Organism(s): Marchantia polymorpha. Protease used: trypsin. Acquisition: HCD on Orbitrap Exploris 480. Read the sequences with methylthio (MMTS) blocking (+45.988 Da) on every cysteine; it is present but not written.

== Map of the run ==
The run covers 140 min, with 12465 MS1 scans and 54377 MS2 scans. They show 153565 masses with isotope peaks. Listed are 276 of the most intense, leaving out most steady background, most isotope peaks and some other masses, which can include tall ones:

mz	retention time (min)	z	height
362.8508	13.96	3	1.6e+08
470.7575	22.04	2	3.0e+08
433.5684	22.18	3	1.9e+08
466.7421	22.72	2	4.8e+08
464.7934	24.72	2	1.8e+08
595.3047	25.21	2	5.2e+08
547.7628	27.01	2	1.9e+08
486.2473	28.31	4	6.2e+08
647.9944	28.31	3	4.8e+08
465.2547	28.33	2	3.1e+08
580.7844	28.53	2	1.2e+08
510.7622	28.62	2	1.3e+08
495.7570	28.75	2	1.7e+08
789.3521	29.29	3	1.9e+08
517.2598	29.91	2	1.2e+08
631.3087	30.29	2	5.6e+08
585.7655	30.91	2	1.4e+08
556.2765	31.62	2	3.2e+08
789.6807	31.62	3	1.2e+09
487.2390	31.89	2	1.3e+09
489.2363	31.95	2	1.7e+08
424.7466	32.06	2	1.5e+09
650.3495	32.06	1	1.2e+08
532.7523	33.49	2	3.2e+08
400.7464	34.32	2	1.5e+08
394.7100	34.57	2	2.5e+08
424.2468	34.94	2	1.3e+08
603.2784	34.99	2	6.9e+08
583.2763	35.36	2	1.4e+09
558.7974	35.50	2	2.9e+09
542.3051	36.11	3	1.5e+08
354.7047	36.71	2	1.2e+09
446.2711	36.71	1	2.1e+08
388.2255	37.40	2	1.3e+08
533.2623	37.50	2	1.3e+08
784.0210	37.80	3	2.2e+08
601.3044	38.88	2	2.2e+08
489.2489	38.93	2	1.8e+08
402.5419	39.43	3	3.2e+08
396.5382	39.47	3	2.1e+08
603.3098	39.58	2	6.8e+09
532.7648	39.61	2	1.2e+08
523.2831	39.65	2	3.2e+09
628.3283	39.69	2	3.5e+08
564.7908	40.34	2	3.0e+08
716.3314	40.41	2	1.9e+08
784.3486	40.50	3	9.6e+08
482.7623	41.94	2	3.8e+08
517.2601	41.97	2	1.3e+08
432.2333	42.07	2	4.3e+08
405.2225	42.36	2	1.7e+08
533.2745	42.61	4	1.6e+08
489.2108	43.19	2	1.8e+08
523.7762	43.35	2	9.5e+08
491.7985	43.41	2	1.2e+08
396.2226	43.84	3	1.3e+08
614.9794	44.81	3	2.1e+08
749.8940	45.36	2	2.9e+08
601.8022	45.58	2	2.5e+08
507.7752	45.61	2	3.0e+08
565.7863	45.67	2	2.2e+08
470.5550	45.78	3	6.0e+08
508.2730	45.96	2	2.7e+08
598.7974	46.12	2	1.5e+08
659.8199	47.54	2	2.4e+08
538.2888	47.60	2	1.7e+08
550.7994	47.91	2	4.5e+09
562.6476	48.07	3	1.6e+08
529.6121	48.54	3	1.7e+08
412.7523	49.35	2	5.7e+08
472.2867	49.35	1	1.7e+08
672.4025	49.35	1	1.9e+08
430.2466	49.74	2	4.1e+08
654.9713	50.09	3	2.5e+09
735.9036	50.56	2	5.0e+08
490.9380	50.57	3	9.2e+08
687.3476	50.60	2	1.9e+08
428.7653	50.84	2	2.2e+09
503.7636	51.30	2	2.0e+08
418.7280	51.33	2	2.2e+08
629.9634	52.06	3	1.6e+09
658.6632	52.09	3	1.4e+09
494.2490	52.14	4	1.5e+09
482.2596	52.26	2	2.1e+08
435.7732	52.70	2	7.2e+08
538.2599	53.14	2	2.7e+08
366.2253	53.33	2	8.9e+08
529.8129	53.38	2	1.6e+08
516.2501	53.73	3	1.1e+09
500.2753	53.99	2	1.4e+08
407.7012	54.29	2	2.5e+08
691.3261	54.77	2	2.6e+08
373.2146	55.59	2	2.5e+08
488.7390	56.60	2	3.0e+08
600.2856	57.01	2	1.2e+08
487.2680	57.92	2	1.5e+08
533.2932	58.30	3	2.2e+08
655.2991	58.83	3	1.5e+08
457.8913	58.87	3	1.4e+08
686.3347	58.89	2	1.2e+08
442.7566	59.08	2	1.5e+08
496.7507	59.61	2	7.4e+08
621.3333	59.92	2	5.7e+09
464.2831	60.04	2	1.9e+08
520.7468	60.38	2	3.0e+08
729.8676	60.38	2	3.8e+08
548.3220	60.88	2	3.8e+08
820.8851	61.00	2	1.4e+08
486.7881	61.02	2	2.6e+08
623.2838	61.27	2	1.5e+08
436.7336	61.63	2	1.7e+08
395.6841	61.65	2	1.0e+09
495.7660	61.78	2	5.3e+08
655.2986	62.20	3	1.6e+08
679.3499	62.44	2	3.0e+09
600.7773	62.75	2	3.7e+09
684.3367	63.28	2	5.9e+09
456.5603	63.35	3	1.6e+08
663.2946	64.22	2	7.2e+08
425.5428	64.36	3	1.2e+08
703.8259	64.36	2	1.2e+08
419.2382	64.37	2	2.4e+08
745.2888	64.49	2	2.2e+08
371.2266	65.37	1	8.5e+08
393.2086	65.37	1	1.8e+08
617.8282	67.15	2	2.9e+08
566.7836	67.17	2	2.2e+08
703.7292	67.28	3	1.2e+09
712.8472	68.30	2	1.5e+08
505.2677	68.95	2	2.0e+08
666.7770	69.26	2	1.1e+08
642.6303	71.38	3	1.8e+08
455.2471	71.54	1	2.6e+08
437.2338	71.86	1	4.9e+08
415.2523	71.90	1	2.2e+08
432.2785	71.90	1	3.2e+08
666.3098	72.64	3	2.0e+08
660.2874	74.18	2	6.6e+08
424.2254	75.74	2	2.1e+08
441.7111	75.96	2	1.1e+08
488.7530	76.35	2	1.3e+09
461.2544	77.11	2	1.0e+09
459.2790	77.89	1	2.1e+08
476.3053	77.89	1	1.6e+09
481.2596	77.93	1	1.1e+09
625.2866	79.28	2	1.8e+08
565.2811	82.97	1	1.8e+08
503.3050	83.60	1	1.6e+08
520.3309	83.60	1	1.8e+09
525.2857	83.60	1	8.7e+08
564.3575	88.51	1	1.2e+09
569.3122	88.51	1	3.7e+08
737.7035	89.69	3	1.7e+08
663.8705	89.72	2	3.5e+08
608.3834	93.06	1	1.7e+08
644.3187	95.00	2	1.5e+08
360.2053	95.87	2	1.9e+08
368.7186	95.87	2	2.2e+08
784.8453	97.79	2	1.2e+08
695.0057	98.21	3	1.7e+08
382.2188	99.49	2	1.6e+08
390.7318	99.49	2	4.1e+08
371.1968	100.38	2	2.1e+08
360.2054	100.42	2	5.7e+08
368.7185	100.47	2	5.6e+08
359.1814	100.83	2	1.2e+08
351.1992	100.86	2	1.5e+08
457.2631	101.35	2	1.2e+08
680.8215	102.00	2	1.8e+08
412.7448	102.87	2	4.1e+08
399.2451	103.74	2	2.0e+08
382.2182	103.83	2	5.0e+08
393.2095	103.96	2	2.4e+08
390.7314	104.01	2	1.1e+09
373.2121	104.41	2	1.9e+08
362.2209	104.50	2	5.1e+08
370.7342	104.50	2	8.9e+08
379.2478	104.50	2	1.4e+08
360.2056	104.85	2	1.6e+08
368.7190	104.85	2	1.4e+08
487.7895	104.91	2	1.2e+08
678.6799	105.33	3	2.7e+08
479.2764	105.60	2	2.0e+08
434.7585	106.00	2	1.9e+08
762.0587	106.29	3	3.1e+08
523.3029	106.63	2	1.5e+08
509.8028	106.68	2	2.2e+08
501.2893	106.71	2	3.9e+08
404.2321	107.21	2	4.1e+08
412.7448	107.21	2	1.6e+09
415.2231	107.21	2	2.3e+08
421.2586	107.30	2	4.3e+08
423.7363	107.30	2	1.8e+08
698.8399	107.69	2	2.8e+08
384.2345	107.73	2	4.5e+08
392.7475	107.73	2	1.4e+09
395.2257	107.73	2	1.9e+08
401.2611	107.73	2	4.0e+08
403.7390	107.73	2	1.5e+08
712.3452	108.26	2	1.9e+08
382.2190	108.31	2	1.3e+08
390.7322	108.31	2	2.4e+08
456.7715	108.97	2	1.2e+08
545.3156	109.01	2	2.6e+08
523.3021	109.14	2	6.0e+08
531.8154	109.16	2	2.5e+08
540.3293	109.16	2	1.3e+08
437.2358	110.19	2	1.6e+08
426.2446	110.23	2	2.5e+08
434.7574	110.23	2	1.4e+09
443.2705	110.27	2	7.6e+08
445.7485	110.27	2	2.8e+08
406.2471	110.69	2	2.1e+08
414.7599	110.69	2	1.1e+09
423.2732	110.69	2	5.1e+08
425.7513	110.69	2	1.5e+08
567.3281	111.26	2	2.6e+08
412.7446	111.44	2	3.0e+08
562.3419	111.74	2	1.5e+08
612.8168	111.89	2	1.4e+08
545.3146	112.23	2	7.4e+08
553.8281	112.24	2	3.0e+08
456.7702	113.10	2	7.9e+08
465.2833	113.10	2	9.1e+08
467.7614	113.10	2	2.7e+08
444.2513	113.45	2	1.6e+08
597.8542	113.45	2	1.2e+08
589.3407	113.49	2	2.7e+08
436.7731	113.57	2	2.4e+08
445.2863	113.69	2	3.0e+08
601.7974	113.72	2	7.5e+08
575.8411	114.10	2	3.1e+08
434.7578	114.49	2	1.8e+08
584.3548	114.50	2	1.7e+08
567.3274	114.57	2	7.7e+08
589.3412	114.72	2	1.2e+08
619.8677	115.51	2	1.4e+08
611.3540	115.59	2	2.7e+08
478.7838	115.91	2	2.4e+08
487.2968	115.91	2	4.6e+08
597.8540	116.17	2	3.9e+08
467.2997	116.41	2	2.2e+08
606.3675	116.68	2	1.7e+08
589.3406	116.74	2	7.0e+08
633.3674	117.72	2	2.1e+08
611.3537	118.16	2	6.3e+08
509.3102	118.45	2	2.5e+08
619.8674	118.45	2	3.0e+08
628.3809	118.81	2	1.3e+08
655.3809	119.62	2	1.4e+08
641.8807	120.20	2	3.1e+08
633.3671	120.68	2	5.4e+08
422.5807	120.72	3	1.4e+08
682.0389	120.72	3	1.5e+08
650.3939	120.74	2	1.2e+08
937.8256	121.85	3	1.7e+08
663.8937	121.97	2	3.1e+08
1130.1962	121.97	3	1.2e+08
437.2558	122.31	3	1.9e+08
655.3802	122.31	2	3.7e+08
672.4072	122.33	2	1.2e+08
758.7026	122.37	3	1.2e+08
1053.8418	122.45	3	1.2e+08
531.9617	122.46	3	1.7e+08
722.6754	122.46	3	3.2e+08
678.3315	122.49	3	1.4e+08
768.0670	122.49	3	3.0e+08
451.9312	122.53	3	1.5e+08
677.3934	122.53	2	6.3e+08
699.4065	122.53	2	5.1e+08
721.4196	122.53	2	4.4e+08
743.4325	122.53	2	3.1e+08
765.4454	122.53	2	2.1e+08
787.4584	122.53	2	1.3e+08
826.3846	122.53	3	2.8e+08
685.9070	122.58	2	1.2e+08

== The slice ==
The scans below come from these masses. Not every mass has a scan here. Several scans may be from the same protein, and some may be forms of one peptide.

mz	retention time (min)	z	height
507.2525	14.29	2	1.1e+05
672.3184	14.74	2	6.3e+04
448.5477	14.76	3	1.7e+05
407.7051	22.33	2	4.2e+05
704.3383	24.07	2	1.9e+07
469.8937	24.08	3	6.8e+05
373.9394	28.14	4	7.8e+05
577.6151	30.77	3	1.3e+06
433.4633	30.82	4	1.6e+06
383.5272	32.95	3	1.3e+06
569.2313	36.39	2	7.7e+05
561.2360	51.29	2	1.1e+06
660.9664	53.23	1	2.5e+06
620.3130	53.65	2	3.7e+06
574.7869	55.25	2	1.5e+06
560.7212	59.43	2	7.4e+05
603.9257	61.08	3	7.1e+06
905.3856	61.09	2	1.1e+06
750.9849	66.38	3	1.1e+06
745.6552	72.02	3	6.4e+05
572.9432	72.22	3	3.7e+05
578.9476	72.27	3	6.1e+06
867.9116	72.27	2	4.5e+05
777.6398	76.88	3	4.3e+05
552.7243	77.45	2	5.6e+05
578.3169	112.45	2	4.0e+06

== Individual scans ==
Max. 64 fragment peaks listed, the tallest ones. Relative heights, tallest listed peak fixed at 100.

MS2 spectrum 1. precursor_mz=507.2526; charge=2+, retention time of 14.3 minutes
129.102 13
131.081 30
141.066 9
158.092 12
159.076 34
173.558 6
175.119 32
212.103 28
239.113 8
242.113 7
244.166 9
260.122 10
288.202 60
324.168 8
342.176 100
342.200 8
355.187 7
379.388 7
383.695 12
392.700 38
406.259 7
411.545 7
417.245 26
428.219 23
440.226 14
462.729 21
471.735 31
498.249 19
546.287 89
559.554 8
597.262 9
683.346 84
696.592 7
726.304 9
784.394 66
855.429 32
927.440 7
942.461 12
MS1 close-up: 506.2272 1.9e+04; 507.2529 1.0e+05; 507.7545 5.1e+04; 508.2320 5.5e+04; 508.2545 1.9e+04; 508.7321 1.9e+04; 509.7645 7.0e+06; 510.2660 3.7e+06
Rank 1: ASATHEEIR, very high, 99%
Peak identities: a2 = 131.081; b2-H2O = 141.066; y1-NH3 = 158.092; b2 = 159.076; y1 = 175.119; b3-H2O = 212.103; int(TH) = 239.113; int(SAT-H2O) = 242.113; int(SAT) = 260.122; y2 = 288.202; y5++ = 342.176; y6-H2O++ = 383.695; y6++ = 392.700; y3 = 417.245; y7++ = 428.219; y8-H2O++ = 462.729; y8++ = 471.735; parent-H2O++ = 498.249; y4 = 546.287; b6 = 597.262; y5 = 683.346; b7 = 726.304; y6 = 784.394; y7 = 855.429; y8 = 942.461

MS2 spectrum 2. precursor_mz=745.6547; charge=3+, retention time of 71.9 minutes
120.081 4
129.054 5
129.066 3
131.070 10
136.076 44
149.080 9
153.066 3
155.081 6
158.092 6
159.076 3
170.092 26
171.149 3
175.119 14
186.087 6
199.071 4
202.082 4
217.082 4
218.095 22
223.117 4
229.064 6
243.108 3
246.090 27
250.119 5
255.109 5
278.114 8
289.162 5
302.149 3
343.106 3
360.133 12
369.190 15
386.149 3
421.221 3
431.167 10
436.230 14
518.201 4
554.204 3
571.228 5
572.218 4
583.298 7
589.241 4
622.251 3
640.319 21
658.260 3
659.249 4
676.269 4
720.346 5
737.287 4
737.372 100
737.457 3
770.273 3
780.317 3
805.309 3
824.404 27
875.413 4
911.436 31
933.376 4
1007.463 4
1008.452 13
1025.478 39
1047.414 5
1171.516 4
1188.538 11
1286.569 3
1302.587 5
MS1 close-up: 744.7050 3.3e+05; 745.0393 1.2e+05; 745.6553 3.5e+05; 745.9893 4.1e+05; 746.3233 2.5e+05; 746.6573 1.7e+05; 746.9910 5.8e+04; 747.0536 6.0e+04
Rank 1: NMNASASEQNYNSSPGFFNR, very high, 99%
Peak identities: imm F = 120.081; imm Y = 136.076; int(PG) = 155.081; y1-NH3 = 158.092; int(AS) = 159.076; y1 = 175.119; int(NA) = 186.087; int(SE-H2O) = 199.071; int(NS) = 202.082; int(SE) = 217.082; a2 = 218.095; b2-NH3 = 229.064; int(QN) = 243.108; b2 = 246.090; int(NY-CO) = 250.119; int(NY) = 278.114; y2 = 289.162; int(PGF) = 302.149; b3-NH3 = 343.106; b3 = 360.133; y6++ = 369.190; b4 = 431.167; y3 = 436.230; b5 = 518.201; b6-H2O = 571.228; b6-NH3 = 572.218; y4 = 583.298; b6 = 589.241; y5 = 640.319; b7-H2O = 658.260; b7-NH3 = 659.249; b7 = 676.269; y6-NH3 = 720.346; y6 = 737.372; b8 = 805.309; y7 = 824.404; y8 = 911.436; b9 = 933.376; y9-H2O = 1007.463; y9-NH3 = 1008.452; y9 = 1025.478; b10 = 1047.414; y10-NH3 = 1171.516; y10 = 1188.538; y11 = 1302.587

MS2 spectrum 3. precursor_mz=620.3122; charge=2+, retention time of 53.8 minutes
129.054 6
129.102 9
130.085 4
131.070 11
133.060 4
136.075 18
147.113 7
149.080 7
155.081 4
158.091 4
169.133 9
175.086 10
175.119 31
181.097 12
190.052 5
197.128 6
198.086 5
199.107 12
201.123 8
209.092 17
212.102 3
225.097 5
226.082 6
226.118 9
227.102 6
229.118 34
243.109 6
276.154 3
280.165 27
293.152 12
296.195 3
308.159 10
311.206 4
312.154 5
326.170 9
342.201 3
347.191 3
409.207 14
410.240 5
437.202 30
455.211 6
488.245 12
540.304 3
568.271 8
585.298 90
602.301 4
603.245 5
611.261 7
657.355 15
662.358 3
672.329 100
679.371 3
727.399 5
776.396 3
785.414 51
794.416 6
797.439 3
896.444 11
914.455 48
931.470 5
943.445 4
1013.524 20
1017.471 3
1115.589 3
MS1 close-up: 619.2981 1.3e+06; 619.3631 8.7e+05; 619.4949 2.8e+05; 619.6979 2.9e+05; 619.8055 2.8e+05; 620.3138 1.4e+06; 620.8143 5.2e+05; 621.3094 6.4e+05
Rank 1: EPVELSPPSER, very high, 99%
Peak identities: y1-NH3 = 158.091; int(PV-CO) = 169.133; y1 = 175.119; int(PV) = 197.128; a2 = 199.107; int(LS) = 201.123; b2-H2O = 209.092; b2 = 227.102; int(VE) = 229.118; y5++ = 293.152; b3-H2O = 308.159; b3 = 326.170; int(VEL) = 342.201; b4-H2O = 437.202; b4 = 455.211; y4 = 488.245; y5-NH3 = 568.271; y5 = 585.298; y6 = 672.329; y7 = 785.414; y8-H2O = 896.444; y8 = 914.455; y9 = 1013.524

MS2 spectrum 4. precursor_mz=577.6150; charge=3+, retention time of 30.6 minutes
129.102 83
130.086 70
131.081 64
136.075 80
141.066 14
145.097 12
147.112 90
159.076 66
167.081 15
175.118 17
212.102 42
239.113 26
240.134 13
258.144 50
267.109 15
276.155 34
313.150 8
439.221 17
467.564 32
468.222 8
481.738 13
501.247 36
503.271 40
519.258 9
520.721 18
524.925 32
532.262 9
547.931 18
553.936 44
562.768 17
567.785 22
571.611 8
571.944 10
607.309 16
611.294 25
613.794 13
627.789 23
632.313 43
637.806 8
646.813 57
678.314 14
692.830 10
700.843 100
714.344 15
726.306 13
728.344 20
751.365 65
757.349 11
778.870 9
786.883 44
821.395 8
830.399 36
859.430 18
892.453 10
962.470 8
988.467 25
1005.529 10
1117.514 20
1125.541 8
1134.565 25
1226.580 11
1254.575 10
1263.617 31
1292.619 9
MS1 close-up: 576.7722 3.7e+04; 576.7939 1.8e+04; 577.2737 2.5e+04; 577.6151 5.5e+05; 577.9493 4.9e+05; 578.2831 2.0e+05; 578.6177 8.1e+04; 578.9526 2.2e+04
Relative to scan 1, the neutral mass is about 717.33 Da heavier. Recurring here: that scan's b2 and b7. Moved by the same mass, divided by the ion's charge: scan 1's y1 to 892.453 (y7 here), y2 to 1005.529 (y8 here), y3 to 1134.565 (y9 here), y4 to 1263.617 (y10 here), y5++ to 700.843 (y11++ here).
Rank 1: ASATHEEIREPAYEK, very high, 99%
Peak identities: y1-H2O = 129.102; y1-NH3 = 130.086; a2 = 131.081; imm Y = 136.075; b2-H2O = 141.066; y1 = 147.112; b2 = 159.076; b3-H2O = 212.102; int(TH) = 239.113; y2-H2O = 258.144; int(HE) = 267.109; y2 = 276.155; b4-H2O = 313.150; y3 = 439.221; b5 = 468.222; y12+++ = 501.247; y8++ = 503.271; y13+++ = 524.925; y14+++ = 553.936; b10++ = 562.768; parent-H2O+++ = 571.611; parent-NH3+++ = 571.944; y5 = 607.309; b11++ = 611.294; y10++ = 632.313; b12-H2O++ = 637.806; b12++ = 646.813; y11++ = 700.843; b7 = 726.306; b13++ = 728.344; y12++ = 751.365; y13++ = 786.883; y14-H2O++ = 821.395; y14++ = 830.399; y7 = 892.453; y8 = 1005.529; y9 = 1134.565; y10 = 1263.617; b12 = 1292.619

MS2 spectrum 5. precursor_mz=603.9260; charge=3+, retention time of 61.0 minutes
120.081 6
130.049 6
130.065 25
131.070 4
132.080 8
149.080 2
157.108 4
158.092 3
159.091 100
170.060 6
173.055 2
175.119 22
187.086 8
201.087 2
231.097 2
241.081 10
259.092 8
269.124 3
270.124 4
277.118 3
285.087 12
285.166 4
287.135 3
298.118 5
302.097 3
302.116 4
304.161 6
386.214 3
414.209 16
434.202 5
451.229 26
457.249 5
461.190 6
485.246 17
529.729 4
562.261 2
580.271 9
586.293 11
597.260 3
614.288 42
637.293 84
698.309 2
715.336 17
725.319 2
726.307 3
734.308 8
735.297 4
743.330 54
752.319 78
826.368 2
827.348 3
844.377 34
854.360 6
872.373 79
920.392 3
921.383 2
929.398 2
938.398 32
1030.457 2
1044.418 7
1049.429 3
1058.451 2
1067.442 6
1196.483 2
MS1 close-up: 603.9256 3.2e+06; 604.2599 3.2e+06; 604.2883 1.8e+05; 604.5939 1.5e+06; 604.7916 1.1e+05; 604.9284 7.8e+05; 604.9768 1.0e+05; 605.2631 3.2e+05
Rank 1: RQEAEEEWDGEFER, very high, 99%
Peak identities: imm F = 120.081; y1-H2O = 157.108; y1-NH3 = 158.092; imm W = 159.091; int(DG) = 173.055; y1 = 175.119; int(EA) = 201.087; int(EE-CO) = 231.097; int(EE-H2O) = 241.081; int(EE) = 259.092; int(EF) = 277.118; b2 = 285.166; y2-NH3 = 287.135; int(DGE) = 302.097; y2 = 304.161; a3 = 386.214; b3 = 414.209; y3-NH3 = 434.202; y3 = 451.229; a4 = 457.249; y7-NH3++ = 461.190; b4 = 485.246; b8++ = 529.729; y4-H2O = 562.261; y4 = 580.271; a5 = 586.293; b5-NH3 = 597.260; b5 = 614.288; y5 = 637.293; a6 = 715.336; b6-H2O = 725.319; b6-NH3 = 726.307; y6-H2O = 734.308; y6-NH3 = 735.297; b6 = 743.330; y6 = 752.319; a7 = 844.377; b7-H2O = 854.360; b7 = 872.373; y7-H2O = 920.392; y7 = 938.398; a8 = 1030.457; y8-H2O = 1049.429; b8 = 1058.451; y8 = 1067.442; y9 = 1196.483

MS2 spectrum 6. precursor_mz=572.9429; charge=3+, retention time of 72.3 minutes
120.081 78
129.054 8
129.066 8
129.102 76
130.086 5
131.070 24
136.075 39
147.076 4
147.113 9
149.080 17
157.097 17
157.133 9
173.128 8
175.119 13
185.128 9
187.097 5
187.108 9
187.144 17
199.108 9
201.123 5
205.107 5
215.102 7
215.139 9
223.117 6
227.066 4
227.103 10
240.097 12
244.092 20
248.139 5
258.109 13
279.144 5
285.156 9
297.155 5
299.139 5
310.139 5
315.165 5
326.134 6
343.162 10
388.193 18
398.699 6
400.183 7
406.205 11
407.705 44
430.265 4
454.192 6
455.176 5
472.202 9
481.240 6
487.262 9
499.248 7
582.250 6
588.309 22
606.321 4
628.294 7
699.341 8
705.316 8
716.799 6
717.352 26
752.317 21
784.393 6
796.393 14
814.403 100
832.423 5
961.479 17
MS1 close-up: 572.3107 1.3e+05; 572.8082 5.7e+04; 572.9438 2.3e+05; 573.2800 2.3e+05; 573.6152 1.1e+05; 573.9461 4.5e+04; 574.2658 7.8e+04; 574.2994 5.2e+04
Rank 1: no peptide assigned

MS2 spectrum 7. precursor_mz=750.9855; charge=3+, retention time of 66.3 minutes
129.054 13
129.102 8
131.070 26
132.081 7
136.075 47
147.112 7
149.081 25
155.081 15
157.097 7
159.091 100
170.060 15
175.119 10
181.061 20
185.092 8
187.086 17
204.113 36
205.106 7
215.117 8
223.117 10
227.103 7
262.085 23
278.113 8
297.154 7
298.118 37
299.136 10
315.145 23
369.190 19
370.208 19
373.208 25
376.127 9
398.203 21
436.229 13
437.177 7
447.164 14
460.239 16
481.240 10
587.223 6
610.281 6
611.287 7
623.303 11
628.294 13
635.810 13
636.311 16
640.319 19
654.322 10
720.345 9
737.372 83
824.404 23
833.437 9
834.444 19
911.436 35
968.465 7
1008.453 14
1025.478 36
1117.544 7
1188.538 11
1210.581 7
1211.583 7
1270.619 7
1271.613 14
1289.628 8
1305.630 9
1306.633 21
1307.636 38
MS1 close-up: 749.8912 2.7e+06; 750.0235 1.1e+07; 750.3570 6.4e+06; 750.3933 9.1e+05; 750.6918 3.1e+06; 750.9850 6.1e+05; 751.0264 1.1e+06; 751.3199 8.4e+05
Against scan 2, this peptide measures about 15.99 Da heavier. Recurring here: scan 2's y3, y5, y6, y6++, y7, y8, y9 and y10. Moved by the same mass: scan 2's b2 to 262.085, b3 to 376.127, b4 to 447.164.
Rank 1: NM[Oxidation]NASASEQNYNSSPGFFNR, very high, 99%
Peak identities: imm Y = 136.075; y1 = 175.119; b2 = 262.085; y6++ = 369.190; b3 = 376.127; y3 = 436.229; b4 = 447.164; b6-H2O = 587.223; y5 = 640.319; y6-NH3 = 720.345; y6 = 737.372; y7 = 824.404; y8 = 911.436; y9-NH3 = 1008.453; y9 = 1025.478; y10 = 1188.538

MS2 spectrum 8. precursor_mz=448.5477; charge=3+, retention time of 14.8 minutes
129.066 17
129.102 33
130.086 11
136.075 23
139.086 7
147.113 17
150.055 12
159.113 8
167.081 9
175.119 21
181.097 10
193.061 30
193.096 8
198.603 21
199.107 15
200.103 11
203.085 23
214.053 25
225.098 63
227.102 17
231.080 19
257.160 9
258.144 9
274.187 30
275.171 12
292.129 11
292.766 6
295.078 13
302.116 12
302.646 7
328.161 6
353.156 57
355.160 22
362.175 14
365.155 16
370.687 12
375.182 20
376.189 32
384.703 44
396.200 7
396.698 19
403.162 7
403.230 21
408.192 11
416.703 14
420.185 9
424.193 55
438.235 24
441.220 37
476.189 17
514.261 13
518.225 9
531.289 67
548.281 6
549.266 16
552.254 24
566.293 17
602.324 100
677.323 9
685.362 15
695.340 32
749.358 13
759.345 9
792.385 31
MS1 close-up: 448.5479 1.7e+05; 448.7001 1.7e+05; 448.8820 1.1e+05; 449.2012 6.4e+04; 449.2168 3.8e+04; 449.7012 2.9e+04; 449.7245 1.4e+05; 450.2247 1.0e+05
Rank 1: SHQAQPEQYQK, very high, 99%
Peak identities: y1-H2O = 129.102; y1-NH3 = 130.086; imm Y = 136.075; y1 = 147.113; b2 = 225.098; y2-H2O = 257.160; y2-NH3 = 258.144; y2 = 275.171; int(QAQ) = 328.161; b3 = 353.156; int(QPE) = 355.160; a4 = 396.200; y6++ = 396.698; int(QYQ) = 420.185; b4 = 424.193; y3 = 438.235; int(PEQY) = 518.225; y4-H2O = 548.281; y4-NH3 = 549.266; b5 = 552.254; y4 = 566.293; y5-H2O = 677.323; y5 = 695.340; y6 = 792.385

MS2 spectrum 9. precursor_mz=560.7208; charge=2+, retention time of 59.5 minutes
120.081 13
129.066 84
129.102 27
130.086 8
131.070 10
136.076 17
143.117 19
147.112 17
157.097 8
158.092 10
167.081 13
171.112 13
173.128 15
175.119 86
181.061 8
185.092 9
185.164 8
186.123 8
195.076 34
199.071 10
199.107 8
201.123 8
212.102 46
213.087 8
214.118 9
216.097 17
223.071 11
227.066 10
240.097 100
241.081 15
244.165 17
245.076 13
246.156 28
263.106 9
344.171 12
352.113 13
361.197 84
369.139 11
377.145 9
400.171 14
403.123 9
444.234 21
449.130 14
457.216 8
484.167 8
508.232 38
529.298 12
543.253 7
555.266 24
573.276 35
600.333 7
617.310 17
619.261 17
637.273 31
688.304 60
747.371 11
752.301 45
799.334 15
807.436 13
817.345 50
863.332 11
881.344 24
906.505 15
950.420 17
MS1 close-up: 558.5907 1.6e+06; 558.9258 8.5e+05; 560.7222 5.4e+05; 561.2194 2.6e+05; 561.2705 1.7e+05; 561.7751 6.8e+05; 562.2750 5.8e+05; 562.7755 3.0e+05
Rank 1: [Gln->pyro-Glu]-QQEDEM[Oxidation]WR, very high, 99%
Peak identities: y1-NH3 = 158.092; y1 = 175.119; a2 = 212.102; b2-NH3 = 223.071; int(ED-H2O) = 227.066; b2 = 240.097; int(ED) = 245.076; y2-NH3 = 344.171; b3-NH3 = 352.113; y2 = 361.197; b3 = 369.139; y3-CH4SO = 444.234; b4 = 484.167; y3 = 508.232; y4-CH4SO = 573.276; y4-H2O = 619.261; y4 = 637.273; y5-CH4SO = 688.304; y5 = 752.301; y6-CH4SO = 817.345; y6-H2O = 863.332; y6 = 881.344

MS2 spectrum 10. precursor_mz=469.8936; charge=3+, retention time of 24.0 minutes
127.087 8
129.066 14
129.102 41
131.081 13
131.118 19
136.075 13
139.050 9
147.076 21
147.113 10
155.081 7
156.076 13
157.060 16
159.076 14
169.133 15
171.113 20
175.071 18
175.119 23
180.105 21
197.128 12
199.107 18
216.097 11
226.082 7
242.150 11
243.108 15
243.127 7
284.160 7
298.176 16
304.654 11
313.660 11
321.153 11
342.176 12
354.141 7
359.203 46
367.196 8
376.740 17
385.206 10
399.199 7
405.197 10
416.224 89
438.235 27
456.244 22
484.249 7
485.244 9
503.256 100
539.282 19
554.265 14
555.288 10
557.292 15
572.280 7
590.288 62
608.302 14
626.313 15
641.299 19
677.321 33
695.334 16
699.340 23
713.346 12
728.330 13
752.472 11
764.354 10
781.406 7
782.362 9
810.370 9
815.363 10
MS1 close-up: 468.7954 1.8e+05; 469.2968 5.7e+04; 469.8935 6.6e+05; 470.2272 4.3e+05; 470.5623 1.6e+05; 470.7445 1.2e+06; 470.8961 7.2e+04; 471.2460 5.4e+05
Rank 1: TPVSATSSSSSGPSR, very high, 99%
Peak identities: int(GP-CO) = 127.087; int(SA-CO) = 131.081; int(SS-CO) = 147.076; int(GP) = 155.081; int(SS-H2O) = 157.060; int(SA) = 159.076; int(PV-CO) = 169.133; a2 = 171.113; int(SS) = 175.071; y1 = 175.119; y3++ = 180.105; int(PV) = 197.128; b2 = 199.107; y5-H2O++ = 243.127; int(PVS) = 284.160; b3 = 298.176; y3-NH3 = 342.176; y3 = 359.203; b4-H2O = 367.196; b4 = 385.206; y4-NH3 = 399.199; y4 = 416.224; b5-H2O = 438.235; b5 = 456.244; y5-H2O = 485.244; y5 = 503.256; b6-H2O = 539.282; b6 = 557.292; y6-H2O = 572.280; y6 = 590.288; b7-H2O = 626.313; y7 = 677.321; b8-H2O = 713.346; y8 = 764.354

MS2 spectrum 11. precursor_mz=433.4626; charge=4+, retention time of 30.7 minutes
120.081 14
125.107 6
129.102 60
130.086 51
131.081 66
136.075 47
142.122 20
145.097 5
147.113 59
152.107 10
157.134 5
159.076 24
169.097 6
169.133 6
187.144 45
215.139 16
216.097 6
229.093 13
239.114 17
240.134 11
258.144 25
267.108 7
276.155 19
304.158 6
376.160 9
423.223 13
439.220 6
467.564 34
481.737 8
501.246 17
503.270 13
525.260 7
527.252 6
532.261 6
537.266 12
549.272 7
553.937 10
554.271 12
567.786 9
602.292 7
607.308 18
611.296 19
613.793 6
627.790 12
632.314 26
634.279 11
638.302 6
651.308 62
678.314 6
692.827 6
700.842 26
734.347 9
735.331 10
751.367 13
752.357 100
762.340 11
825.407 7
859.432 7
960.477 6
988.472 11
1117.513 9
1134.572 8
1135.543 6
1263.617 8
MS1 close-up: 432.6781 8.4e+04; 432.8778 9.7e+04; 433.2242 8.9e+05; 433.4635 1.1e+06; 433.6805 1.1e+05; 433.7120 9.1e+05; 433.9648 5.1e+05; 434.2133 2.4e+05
The same neutral mass as scan 4, at another charge and at about the same time. The peaks in common include that scan's y8++, y9, y10, y10++, y11++, y12++, y12+++ and y14+++.
Rank 1: ASATHEEIREPAYEK, very high, 99%
Peak identities: y1-H2O = 129.102; y1-NH3 = 130.086; a2 = 131.081; imm Y = 136.075; y1 = 147.113; b2 = 159.076; int(PA) = 169.097; int(TH) = 239.114; y2-H2O = 258.144; int(HE) = 267.108; y2 = 276.155; y5++ = 304.158; y3 = 439.220; y11+++ = 467.564; y12+++ = 501.246; y8++ = 503.270; y14+++ = 553.937; y14+++ iso1 = 554.271; b11-H2O++ = 602.292; y5 = 607.308; b11++ = 611.296; y10++ = 632.314; b12-NH3++ = 638.302; y11++ = 700.842; y12++ = 751.367; y9 = 1134.572; y10 = 1263.617

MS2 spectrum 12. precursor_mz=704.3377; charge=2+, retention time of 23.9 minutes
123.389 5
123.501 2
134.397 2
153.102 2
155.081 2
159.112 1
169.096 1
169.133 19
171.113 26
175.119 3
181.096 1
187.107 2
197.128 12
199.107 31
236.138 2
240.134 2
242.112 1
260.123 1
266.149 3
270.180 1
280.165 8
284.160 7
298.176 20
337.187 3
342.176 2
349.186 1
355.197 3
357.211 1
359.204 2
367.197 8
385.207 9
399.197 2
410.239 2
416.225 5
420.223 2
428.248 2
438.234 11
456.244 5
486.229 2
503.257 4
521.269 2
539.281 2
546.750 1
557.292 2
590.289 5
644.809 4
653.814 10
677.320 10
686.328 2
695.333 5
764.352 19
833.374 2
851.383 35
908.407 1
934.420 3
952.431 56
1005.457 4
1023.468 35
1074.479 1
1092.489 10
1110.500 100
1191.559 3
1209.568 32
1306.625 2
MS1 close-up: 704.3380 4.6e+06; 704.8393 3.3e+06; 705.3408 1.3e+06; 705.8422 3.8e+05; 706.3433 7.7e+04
The same neutral mass as scan 10, at another charge and at about the same time. Shared peaks include scan 10's b6, y1, y3, y4, y5, y6, y7 and y8.
Rank 1: TPVSATSSSSSGPSR, very high, 99%
Peak identities: int(GP) = 155.081; int(VS-CO) = 159.112; int(VS-H2O) = 169.096; int(PV-CO) = 169.133; a2 = 171.113; y1 = 175.119; b2-H2O = 181.096; int(VS) = 187.107; int(PV) = 197.128; b2 = 199.107; int(SGP) = 242.112; int(SAT) = 260.123; int(PVS-H2O) = 266.149; a3 = 270.180; b3-H2O = 280.165; int(PVS) = 284.160; b3 = 298.176; y3-NH3 = 342.176; int(PVSA) = 355.197; a4 = 357.211; y3 = 359.204; b4-H2O = 367.197; b4 = 385.207; y4-NH3 = 399.197; y4 = 416.225; a5 = 428.248; b5-H2O = 438.234; b5 = 456.244; y5-NH3 = 486.229; y5 = 503.257; b6-H2O = 539.281; y12-H2O++ = 546.750; b6 = 557.292; y6 = 590.289; y14-H2O++ = 644.809; y14++ = 653.814; y7 = 677.320; parent-H2O++ = 695.333; y8 = 764.352; y9-H2O = 833.374; y9 = 851.383; y10-H2O = 934.420; y10 = 952.431; y11-H2O = 1005.457; y11 = 1023.468; y12-H2O = 1092.489; y12 = 1110.500; y13-H2O = 1191.559; y13 = 1209.568; y14 = 1306.625

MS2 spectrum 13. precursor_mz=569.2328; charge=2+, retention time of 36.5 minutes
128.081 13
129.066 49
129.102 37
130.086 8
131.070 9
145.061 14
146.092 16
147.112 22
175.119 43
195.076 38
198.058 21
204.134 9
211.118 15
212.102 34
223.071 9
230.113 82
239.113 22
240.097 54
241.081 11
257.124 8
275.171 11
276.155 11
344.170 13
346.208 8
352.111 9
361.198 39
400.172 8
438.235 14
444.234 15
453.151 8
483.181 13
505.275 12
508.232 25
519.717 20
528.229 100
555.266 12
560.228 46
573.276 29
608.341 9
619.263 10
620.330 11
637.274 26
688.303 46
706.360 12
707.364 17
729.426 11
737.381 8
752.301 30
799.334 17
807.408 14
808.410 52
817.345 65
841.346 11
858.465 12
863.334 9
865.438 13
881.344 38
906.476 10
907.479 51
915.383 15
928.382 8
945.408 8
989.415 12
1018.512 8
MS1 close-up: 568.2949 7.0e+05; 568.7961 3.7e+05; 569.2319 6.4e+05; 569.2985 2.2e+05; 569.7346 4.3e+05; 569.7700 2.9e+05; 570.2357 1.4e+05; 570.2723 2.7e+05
Relative to scan 9, this peptide measures about 17.02 Da heavier. Shared peaks include scan 9's y1, y2, y3, y4, y5 and y6. Moved by the same mass: scan 9's b2 to 257.124.
Rank 1: QQEDEM[Oxidation]WR, very high, 99%
Peak identities: y1 = 175.119; b2-H2O = 239.113; b2-NH3 = 240.097; b2 = 257.124; y2-NH3 = 344.170; y2 = 361.198; y3-CH4SO = 444.234; b4-H2O = 483.181; y3 = 508.232; parent-H2O++ = 560.228; y4-CH4SO = 573.276; y4-H2O = 619.263; y4 = 637.274; y5-CH4SO = 688.303; y5 = 752.301; y6-CH4SO = 817.345; y6-H2O = 863.334; y6 = 881.344; y7-CH4SO = 945.408
Likely also present: SGEGAEAVYAGK, charge 2, m/z 569.77; its peaks: b2 = 145.061; y1 = 147.112; y2 = 204.134; y3 = 275.171; y4 = 438.235; y6 = 608.341; y7 = 737.381; y9 = 865.438

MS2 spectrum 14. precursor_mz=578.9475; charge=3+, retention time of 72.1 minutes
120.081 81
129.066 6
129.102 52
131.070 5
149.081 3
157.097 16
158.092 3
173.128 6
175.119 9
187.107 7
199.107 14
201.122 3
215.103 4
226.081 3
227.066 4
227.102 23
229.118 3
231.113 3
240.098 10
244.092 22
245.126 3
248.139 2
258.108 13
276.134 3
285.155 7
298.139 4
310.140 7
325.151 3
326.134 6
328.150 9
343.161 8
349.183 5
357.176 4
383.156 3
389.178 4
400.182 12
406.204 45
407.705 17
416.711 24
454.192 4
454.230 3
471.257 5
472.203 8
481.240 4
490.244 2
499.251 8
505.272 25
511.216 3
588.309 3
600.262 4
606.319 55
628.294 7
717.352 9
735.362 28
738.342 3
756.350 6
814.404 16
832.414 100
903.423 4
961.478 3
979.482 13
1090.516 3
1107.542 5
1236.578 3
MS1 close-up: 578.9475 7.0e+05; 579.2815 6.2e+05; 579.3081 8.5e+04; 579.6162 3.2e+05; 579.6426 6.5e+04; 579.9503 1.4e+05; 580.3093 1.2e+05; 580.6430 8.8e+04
Rank 1: GVQDVEQFPETVGSSR, very high, 99%
Peak identities: imm F = 120.081; a2 = 129.102; b2 = 157.097; y1-NH3 = 158.092; int(TV-CO) = 173.128; y1 = 175.119; int(DV-CO) = 187.107; int(PE-CO) = 199.107; int(TV) = 201.122; int(DV) = 215.103; int(PE) = 227.102; int(VE) = 229.118; int(EQ-H2O) = 240.098; int(QD) = 244.092; y2-NH3 = 245.126; int(QF-CO) = 248.139; int(EQ) = 258.108; int(QF) = 276.134; b3 = 285.155; int(PET-H2O) = 310.140; int(PET) = 328.150; int(VQD) = 343.161; y3 = 349.183; int(VEQ) = 357.176; b4-NH3 = 383.156; y4-NH3 = 389.178; b4 = 400.182; y4 = 406.204; y8-H2O++ = 407.705; y8++ = 416.711; a5 = 471.257; int(QDVE) = 472.203; b5-H2O = 481.240; y9++ = 490.244; b5 = 499.251; y5 = 505.272; y6-H2O = 588.309; y6 = 606.319; b6 = 628.294; y7-H2O = 717.352; y7 = 735.362; b7-H2O = 738.342; b7 = 756.350; y8-H2O = 814.404; y8 = 832.414; b8 = 903.423; y9-H2O = 961.478; y9 = 979.482; y10-NH3 = 1090.516; y10 = 1107.542; y11 = 1236.578

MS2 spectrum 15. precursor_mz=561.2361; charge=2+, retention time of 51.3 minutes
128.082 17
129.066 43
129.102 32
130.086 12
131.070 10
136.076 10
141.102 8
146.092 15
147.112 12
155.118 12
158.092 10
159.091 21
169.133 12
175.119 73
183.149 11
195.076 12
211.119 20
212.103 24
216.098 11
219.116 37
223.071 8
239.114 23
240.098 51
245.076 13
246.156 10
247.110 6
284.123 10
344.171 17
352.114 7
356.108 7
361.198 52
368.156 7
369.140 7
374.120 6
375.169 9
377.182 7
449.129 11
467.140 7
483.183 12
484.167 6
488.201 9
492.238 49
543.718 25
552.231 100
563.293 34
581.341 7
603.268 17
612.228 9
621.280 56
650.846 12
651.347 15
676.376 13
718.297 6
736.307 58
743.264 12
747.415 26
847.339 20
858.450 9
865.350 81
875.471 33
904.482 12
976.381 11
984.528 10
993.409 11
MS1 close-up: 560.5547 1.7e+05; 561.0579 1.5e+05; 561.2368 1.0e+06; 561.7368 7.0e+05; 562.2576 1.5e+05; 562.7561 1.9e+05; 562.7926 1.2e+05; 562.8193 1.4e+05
Compared with scan 13, the neutral mass is about 15.99 Da lighter. Recurring here: that scan's y1 and y2. Shifted by that mass: that scan's y3 to 492.238, y4 to 621.280, y5 to 736.307, y6 to 865.350.
Rank 1: QQEDEMWR, very high, 99%
Peak identities: y1-NH3 = 158.092; imm W = 159.091; y1 = 175.119; b2-H2O = 239.114; b2-NH3 = 240.098; int(ED) = 245.076; y2-NH3 = 344.171; int(EDE-H2O) = 356.108; y2 = 361.198; b3-H2O = 368.156; b3-NH3 = 369.140; int(EDE) = 374.120; b4-H2O = 483.183; b4-NH3 = 484.167; y7-H2O++ = 488.201; y3 = 492.238; parent-H2O++ = 552.231; y4-H2O = 603.268; b5-H2O = 612.228; y4 = 621.280; y5-H2O = 718.297; y5 = 736.307; b6-H2O = 743.264; y6-H2O = 847.339; y6 = 865.350; y7-NH3 = 976.381; y7 = 993.409

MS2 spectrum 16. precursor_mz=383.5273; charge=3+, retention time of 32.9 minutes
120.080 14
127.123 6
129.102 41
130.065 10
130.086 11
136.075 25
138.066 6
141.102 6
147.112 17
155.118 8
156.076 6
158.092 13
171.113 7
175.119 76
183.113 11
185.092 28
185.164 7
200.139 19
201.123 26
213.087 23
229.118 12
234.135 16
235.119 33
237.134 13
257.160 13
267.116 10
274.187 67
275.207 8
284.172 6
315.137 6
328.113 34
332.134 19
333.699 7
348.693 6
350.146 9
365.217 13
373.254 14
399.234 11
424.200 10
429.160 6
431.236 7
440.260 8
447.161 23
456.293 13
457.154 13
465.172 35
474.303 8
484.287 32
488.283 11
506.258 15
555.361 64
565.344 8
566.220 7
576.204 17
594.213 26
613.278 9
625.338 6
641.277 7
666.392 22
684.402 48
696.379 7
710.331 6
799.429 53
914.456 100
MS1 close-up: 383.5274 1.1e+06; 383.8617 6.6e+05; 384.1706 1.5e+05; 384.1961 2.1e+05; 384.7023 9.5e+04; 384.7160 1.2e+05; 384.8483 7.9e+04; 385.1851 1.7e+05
Rank 1: HPDDEVT[Dehydrated]VVR, high, 90%
Peak identities: int(VT[Dehydrated]-CO) = 155.118; y1-NH3 = 158.092; y1 = 175.119; int(VT[Dehydrated]) = 183.113; int(PD-CO) = 185.092; int(EV-CO) = 201.123; int(PD) = 213.087; int(EV) = 229.118; b2 = 235.119; y2-NH3 = 257.160; y2 = 274.187; int(PDD) = 328.113; b3-H2O = 332.134; y6-H2O++ = 333.699; b3 = 350.146; y3 = 373.254; b4-H2O = 447.161; y4 = 456.293; int(PDDE) = 457.154; b4 = 465.172; y9++ = 506.258; y5 = 555.361; a5 = 566.220; b5-H2O = 576.204; b5 = 594.213; y6-H2O = 666.392; y6 = 684.402; y7 = 799.429; y8 = 914.456

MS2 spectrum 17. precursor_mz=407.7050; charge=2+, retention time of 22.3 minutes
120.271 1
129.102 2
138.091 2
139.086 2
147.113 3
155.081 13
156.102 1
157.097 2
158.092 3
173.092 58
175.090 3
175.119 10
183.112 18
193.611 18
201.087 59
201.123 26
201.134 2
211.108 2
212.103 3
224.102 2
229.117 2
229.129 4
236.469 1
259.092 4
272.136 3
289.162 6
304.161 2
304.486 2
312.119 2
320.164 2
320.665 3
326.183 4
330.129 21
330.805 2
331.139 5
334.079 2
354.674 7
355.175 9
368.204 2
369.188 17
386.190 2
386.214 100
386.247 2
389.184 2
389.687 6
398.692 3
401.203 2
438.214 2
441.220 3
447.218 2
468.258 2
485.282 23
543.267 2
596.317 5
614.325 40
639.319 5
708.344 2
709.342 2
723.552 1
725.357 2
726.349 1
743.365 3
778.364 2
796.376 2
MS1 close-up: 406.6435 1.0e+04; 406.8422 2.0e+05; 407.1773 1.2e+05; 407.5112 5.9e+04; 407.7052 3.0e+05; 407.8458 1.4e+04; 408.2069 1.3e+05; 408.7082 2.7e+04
Rank 1: AEEVPGGR, very high, 99%
Peak identities: int(PG) = 155.081; y1-NH3 = 158.092; a2 = 173.092; y1 = 175.119; y4++ = 193.611; b2 = 201.087; int(EV-CO) = 201.123; int(EV-H2O) = 211.108; int(PGG) = 212.103; int(EV) = 229.117; int(EE) = 259.092; y3-NH3 = 272.136; y3 = 289.162; b3-H2O = 312.119; b3 = 330.129; y4-H2O = 368.204; y4-NH3 = 369.188; y4 = 386.214; y5-NH3 = 468.258; y5 = 485.282; y6-H2O = 596.317; y6 = 614.325; y7-H2O = 725.357; y7 = 743.365

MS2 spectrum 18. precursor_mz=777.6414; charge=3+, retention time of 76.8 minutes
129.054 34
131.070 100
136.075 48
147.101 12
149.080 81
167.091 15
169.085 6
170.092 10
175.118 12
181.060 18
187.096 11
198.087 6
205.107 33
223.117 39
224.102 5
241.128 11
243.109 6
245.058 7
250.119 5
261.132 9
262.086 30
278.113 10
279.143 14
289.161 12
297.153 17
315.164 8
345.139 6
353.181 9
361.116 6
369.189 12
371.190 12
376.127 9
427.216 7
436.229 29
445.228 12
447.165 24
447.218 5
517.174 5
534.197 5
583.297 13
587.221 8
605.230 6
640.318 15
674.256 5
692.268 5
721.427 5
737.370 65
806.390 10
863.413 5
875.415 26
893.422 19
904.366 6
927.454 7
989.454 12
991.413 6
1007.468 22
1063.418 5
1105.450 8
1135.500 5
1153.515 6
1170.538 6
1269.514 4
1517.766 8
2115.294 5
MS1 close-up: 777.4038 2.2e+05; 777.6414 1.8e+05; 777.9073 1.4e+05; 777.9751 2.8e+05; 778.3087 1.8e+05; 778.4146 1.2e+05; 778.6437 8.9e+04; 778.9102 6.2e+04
Relative to scan 7, the neutral mass is about 79.97 Da heavier. The peaks in common include that scan's b2, b3, b4, y1, y3, y5, y6 and y6++. Moved by the same mass: that scan's y7 to 904.366, y9 to 1105.450.
Rank 1: NM[Oxidation]NASASEQNYNSS[Phospho]PGFFNR, very high, 99%
Peak identities: imm Y = 136.075; y1 = 175.118; b2-CH4SO = 198.087; int(QN) = 243.109; b2-NH3 = 245.058; int(NY-CO) = 250.119; b2 = 262.086; int(NY) = 278.113; y2 = 289.161; int(SEQ) = 345.139; y6++ = 369.189; b3 = 376.127; y3 = 436.229; b4 = 447.165; y8-H3PO4++ = 447.218; b5-NH3 = 517.174; b5 = 534.197; y4 = 583.297; b6-H2O = 587.221; b6 = 605.230; y5 = 640.318; b7-H2O = 674.256; b7 = 692.268; y6 = 737.370; y7-H3PO4 = 806.390; y8-H3PO4 = 893.422; y7 = 904.366; y9-H3PO4 = 1007.468; y9 = 1105.450; y10-H3PO4 = 1170.538

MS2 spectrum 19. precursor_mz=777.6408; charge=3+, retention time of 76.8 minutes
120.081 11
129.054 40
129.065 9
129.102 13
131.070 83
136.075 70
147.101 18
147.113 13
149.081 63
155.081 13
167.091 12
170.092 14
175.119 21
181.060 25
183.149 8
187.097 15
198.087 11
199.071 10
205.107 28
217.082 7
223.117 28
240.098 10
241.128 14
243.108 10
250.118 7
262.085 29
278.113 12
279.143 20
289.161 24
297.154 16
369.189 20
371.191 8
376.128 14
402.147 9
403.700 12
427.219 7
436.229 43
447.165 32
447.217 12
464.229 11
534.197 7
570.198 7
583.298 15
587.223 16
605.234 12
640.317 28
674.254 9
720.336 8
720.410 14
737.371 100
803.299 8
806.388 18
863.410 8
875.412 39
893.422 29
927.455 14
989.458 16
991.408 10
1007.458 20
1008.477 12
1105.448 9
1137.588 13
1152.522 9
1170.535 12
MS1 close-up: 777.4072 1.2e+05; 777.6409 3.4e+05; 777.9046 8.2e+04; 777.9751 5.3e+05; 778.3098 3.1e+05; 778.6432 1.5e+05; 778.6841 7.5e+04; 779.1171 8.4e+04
The same precursor as scan 18 and at about the same time. The peaks in common include that scan's y1, y2, y3, y4, y5, y6, y6++ and y9.
Rank 1: NM[Oxidation]NASASEQNYNSS[Phospho]PGFFNR, very high, 98%
Peak identities: imm F = 120.081; imm Y = 136.075; int(PG) = 155.081; y1 = 175.119; b2-CH4SO = 198.087; int(SE-H2O) = 199.071; int(SE) = 217.082; int(QN) = 243.108; int(NY-CO) = 250.118; b2 = 262.085; int(NY) = 278.113; y2 = 289.161; y6++ = 369.189; b3 = 376.128; y7-H3PO4++ = 403.700; y3 = 436.229; b4 = 447.165; y8-H3PO4++ = 447.217; b5 = 534.197; y4 = 583.298; b6-H2O = 587.223; b6 = 605.234; y5 = 640.317; b7-H2O = 674.254; y6 = 737.371; b8-H2O = 803.299; y7-H3PO4 = 806.388; y8-H3PO4 = 893.422; y8 = 991.408; y9 = 1105.448; y10-H3PO4 = 1170.535

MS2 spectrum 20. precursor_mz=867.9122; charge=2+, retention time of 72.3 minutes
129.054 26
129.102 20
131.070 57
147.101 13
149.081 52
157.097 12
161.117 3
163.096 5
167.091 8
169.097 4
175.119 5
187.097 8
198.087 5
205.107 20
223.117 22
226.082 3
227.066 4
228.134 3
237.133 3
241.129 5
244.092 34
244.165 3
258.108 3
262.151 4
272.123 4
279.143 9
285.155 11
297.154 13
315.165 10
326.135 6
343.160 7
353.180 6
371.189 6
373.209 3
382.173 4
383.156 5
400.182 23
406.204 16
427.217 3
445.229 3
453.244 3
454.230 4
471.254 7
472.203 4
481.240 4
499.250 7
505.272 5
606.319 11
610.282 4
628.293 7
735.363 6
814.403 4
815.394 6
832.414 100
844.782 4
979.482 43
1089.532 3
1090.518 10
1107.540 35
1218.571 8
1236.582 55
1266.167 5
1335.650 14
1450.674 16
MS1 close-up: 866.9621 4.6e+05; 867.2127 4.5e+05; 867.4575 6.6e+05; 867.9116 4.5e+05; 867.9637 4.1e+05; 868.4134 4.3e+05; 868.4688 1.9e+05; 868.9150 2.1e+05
The same neutral mass as scan 14, in a different charge state and at about the same time. Recurring here: that scan's y4, y5, y6, y7, y8, y9, y10 and y11.
Rank 1: GVQDVEQFPETVGSSR, very high, 99%
Peak identities: a2 = 129.102; b2 = 157.097; y1 = 175.119; int(VQ) = 228.134; int(QD) = 244.092; int(EQ) = 258.108; y2 = 262.151; b3 = 285.155; int(VQD) = 343.160; b4-H2O = 382.173; b4-NH3 = 383.156; b4 = 400.182; y4 = 406.204; int(PETV) = 427.217; a5 = 471.254; int(QDVE) = 472.203; b5-H2O = 481.240; b5 = 499.250; y5 = 505.272; y6 = 606.319; b6-H2O = 610.282; b6 = 628.293; y7 = 735.363; y8-H2O = 814.403; y8-NH3 = 815.394; y8 = 832.414; y9 = 979.482; y10-H2O = 1089.532; y10-NH3 = 1090.518; y10 = 1107.540; y11-H2O = 1218.571; y11 = 1236.582; y12 = 1335.650; y13 = 1450.674

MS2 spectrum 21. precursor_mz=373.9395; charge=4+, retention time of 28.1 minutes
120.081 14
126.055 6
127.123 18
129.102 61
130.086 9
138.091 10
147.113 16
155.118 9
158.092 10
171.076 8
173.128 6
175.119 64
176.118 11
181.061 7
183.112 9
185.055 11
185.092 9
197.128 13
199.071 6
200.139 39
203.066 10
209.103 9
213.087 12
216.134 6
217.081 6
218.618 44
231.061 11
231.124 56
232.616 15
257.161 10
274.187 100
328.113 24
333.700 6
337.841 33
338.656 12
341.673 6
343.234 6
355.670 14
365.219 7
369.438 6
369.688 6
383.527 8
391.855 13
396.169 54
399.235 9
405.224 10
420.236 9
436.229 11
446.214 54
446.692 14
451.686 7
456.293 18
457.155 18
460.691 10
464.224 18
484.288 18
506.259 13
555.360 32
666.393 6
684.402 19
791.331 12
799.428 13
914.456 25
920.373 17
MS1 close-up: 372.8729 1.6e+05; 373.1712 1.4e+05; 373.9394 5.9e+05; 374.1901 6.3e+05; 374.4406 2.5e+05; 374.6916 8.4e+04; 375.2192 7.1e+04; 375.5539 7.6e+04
Compared with scan 16, this peptide measures about 344.17 Da heavier. Recurring here: that scan's y1, y2, y4, y5, y6, y7, y8 and y9++.
Rank 1: ESKHPDDEVT[Dehydrated]VVR, moderate, 80%
Peak identities: int(VT[Dehydrated]-CO) = 155.118; y1-NH3 = 158.092; y1 = 175.119; int(VT[Dehydrated]) = 183.112; int(PD-CO) = 185.092; b2-H2O = 199.071; int(DD-CO) = 203.066; int(PD) = 213.087; int(SK) = 216.134; b2 = 217.081; int(DD) = 231.061; b4-H2O++ = 232.616; y2-NH3 = 257.161; y2 = 274.187; int(PDD) = 328.113; y6-H2O++ = 333.700; b6-H2O++ = 338.656; parent-H2O++++ = 369.438; parent-H2O++++ iso1 = 369.688; y10+++ = 383.527; b7-H2O++ = 396.169; y4 = 456.293; int(PDDE) = 457.155; b8-H2O++ = 460.691; b4-H2O = 464.224; y9++ = 506.259; y5 = 555.360; y6-H2O = 666.393; y6 = 684.402; b7-H2O = 791.331; y7 = 799.428; y8 = 914.456; b8-H2O = 920.373

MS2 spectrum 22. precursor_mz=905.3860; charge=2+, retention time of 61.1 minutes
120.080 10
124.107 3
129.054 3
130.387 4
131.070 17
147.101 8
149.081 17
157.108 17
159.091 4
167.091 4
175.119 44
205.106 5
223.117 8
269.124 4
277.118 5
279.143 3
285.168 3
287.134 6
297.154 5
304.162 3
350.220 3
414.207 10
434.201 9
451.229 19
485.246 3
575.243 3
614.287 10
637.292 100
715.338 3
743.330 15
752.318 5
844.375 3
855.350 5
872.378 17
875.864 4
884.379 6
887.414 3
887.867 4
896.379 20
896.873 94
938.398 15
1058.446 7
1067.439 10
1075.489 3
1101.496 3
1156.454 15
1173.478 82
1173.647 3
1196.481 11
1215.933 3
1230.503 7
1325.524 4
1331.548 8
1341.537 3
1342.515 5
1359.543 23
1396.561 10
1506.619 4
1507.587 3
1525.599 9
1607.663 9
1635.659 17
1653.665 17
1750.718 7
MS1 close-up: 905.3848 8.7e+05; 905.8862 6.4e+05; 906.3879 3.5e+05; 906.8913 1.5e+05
Same neutral mass as scan 5, in a different charge state and at about the same time. Recurring here: scan 5's y1, y2, y3, y5, y6, y7, y8 and y9.
Rank 1: RQEAEEEWDGEFER, very high, 99%
Peak identities: imm F = 120.080; y1-H2O = 157.108; imm W = 159.091; y1 = 175.119; int(EF) = 277.118; b2 = 285.168; y2-NH3 = 287.134; y2 = 304.162; b3 = 414.207; y3-NH3 = 434.201; y3 = 451.229; b4 = 485.246; b5 = 614.287; y5 = 637.292; a6 = 715.338; b6 = 743.330; y6 = 752.318; a7 = 844.375; b7-NH3 = 855.350; b7 = 872.378; parent-H2O++ = 896.379; parent-NH3++ = 896.873; y7 = 938.398; b8 = 1058.446; y8 = 1067.439; b9-NH3 = 1156.454; b9 = 1173.478; y9 = 1196.481; b10 = 1230.503; y10 = 1325.524; a11 = 1331.548; b11-H2O = 1341.537; b11-NH3 = 1342.515; b11 = 1359.543; y11 = 1396.561; b12 = 1506.619; y12-H2O = 1507.587; y12 = 1525.599; a13 = 1607.663; b13 = 1635.659; y13 = 1653.665

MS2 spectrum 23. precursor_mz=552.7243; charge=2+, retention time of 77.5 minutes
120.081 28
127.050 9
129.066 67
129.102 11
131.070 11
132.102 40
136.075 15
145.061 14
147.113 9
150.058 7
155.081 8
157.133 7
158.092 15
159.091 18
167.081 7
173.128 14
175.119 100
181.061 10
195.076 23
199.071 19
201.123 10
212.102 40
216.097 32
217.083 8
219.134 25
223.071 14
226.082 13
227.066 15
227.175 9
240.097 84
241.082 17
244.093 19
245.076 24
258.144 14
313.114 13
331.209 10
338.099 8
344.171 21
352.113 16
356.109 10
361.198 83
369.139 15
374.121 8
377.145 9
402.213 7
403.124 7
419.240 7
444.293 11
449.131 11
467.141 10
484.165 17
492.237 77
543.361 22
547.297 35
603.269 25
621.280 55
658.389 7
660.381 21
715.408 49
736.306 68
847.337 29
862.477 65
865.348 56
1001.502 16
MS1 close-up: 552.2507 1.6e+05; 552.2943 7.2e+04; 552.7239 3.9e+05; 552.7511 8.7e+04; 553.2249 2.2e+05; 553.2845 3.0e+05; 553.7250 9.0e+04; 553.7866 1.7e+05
Relative to scan 9, the neutral mass is about 15.99 Da lighter. Recurring here: scan 9's b2, b3, b4, y1 and y2. Moved by the same mass: that scan's y3 to 492.237, y4 to 621.280, y5 to 736.306, y6 to 865.348.
Rank 1: [Gln->pyro-Glu]-QQEDEMWR, very high, 99%
Peak identities: y1-NH3 = 158.092; imm W = 159.091; y1 = 175.119; a2 = 212.102; int(ED-CO) = 217.083; b2-NH3 = 223.071; int(ED-H2O) = 227.066; b2 = 240.097; int(ED) = 245.076; y2-NH3 = 344.171; b3-NH3 = 352.113; int(EDE-H2O) = 356.109; y2 = 361.198; b3 = 369.139; int(EDE) = 374.121; b4-NH3 = 467.141; b4 = 484.165; y3 = 492.237; y4-H2O = 603.269; y4 = 621.280; y5 = 736.306; y6-H2O = 847.337; y6 = 865.348
Likely also present: NEFGDVIGVR, charge 2, m/z 553.28; its peaks: b2 = 244.093; y3 = 331.209; y4 = 444.293; y5 = 543.361; y6 = 658.389; y7 = 715.408; y8 = 862.477

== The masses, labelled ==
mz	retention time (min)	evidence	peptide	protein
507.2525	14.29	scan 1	ASATHEEIR	LysM domain-containing protein (A0A176VD03)
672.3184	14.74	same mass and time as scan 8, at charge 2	SHQAQPEQYQK	LysM domain-containing protein (A0A176VD03)
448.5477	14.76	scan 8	SHQAQPEQYQK	LysM domain-containing protein (A0A176VD03)
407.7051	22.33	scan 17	AEEVPGGR	LysM domain-containing protein (A0A176VD03)
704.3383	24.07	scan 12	TPVSATSSSSSGPSR	LysM domain-containing protein (A0A176VD03)
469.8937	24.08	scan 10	TPVSATSSSSSGPSR	LysM domain-containing protein (A0A176VD03)
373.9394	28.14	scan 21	ESKHPDDEVT[Dehydrated]VVR (uncertain)	LysM domain-containing protein (A0A176VD03), if the peptide is right
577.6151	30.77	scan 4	ASATHEEIREPAYEK	LysM domain-containing protein (A0A176VD03)
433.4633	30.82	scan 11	ASATHEEIREPAYEK	LysM domain-containing protein (A0A176VD03)
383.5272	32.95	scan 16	HPDDEVT[Dehydrated]VVR	LysM domain-containing protein (A0A176VD03)
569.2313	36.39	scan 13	QQEDEM[Oxidation]WR	LysM domain-containing protein (A0A176VD03)
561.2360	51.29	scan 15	QQEDEMWR	LysM domain-containing protein (A0A176VD03)
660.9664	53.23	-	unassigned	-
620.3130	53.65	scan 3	EPVELSPPSER	LysM domain-containing protein (A0A176VD03)
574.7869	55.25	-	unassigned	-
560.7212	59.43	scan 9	[Gln->pyro-Glu]-QQEDEM[Oxidation]WR	LysM domain-containing protein (A0A176VD03)
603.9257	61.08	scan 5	RQEAEEEWDGEFER	LysM domain-containing protein (A0A176VD03)
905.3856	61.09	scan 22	RQEAEEEWDGEFER	LysM domain-containing protein (A0A176VD03)
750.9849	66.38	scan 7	NM[Oxidation]NASASEQNYNSSPGFFNR	LysM domain-containing protein (A0A176VD03)
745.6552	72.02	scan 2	NMNASASEQNYNSSPGFFNR	LysM domain-containing protein (A0A176VD03)
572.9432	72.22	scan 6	unassigned	-
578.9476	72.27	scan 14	GVQDVEQFPETVGSSR	LysM domain-containing protein (A0A176VD03)
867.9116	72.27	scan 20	GVQDVEQFPETVGSSR	LysM domain-containing protein (A0A176VD03)
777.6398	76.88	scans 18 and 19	NM[Oxidation]NASASEQNYNSS[Phospho]PGFFNR	LysM domain-containing protein (A0A176VD03)
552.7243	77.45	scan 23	[Gln->pyro-Glu]-QQEDEMWR	LysM domain-containing protein (A0A176VD03)
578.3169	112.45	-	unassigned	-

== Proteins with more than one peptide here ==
- Scans 1, 2, 3, 4, 5, 7, 8, 9, 10, 11, 12, 13, 14, 15, 16, 17, 18, 19, 20, 22 and 23: 11 peptides of LysM domain-containing protein (AXG93_4448s1050, A0A176VD03). These scans cover residues 816-826, 832-846, 875-885, 949-958, 980-995, 999-1020 and 1030-1072 of its 1783 residues. Scan 21 may belong here too.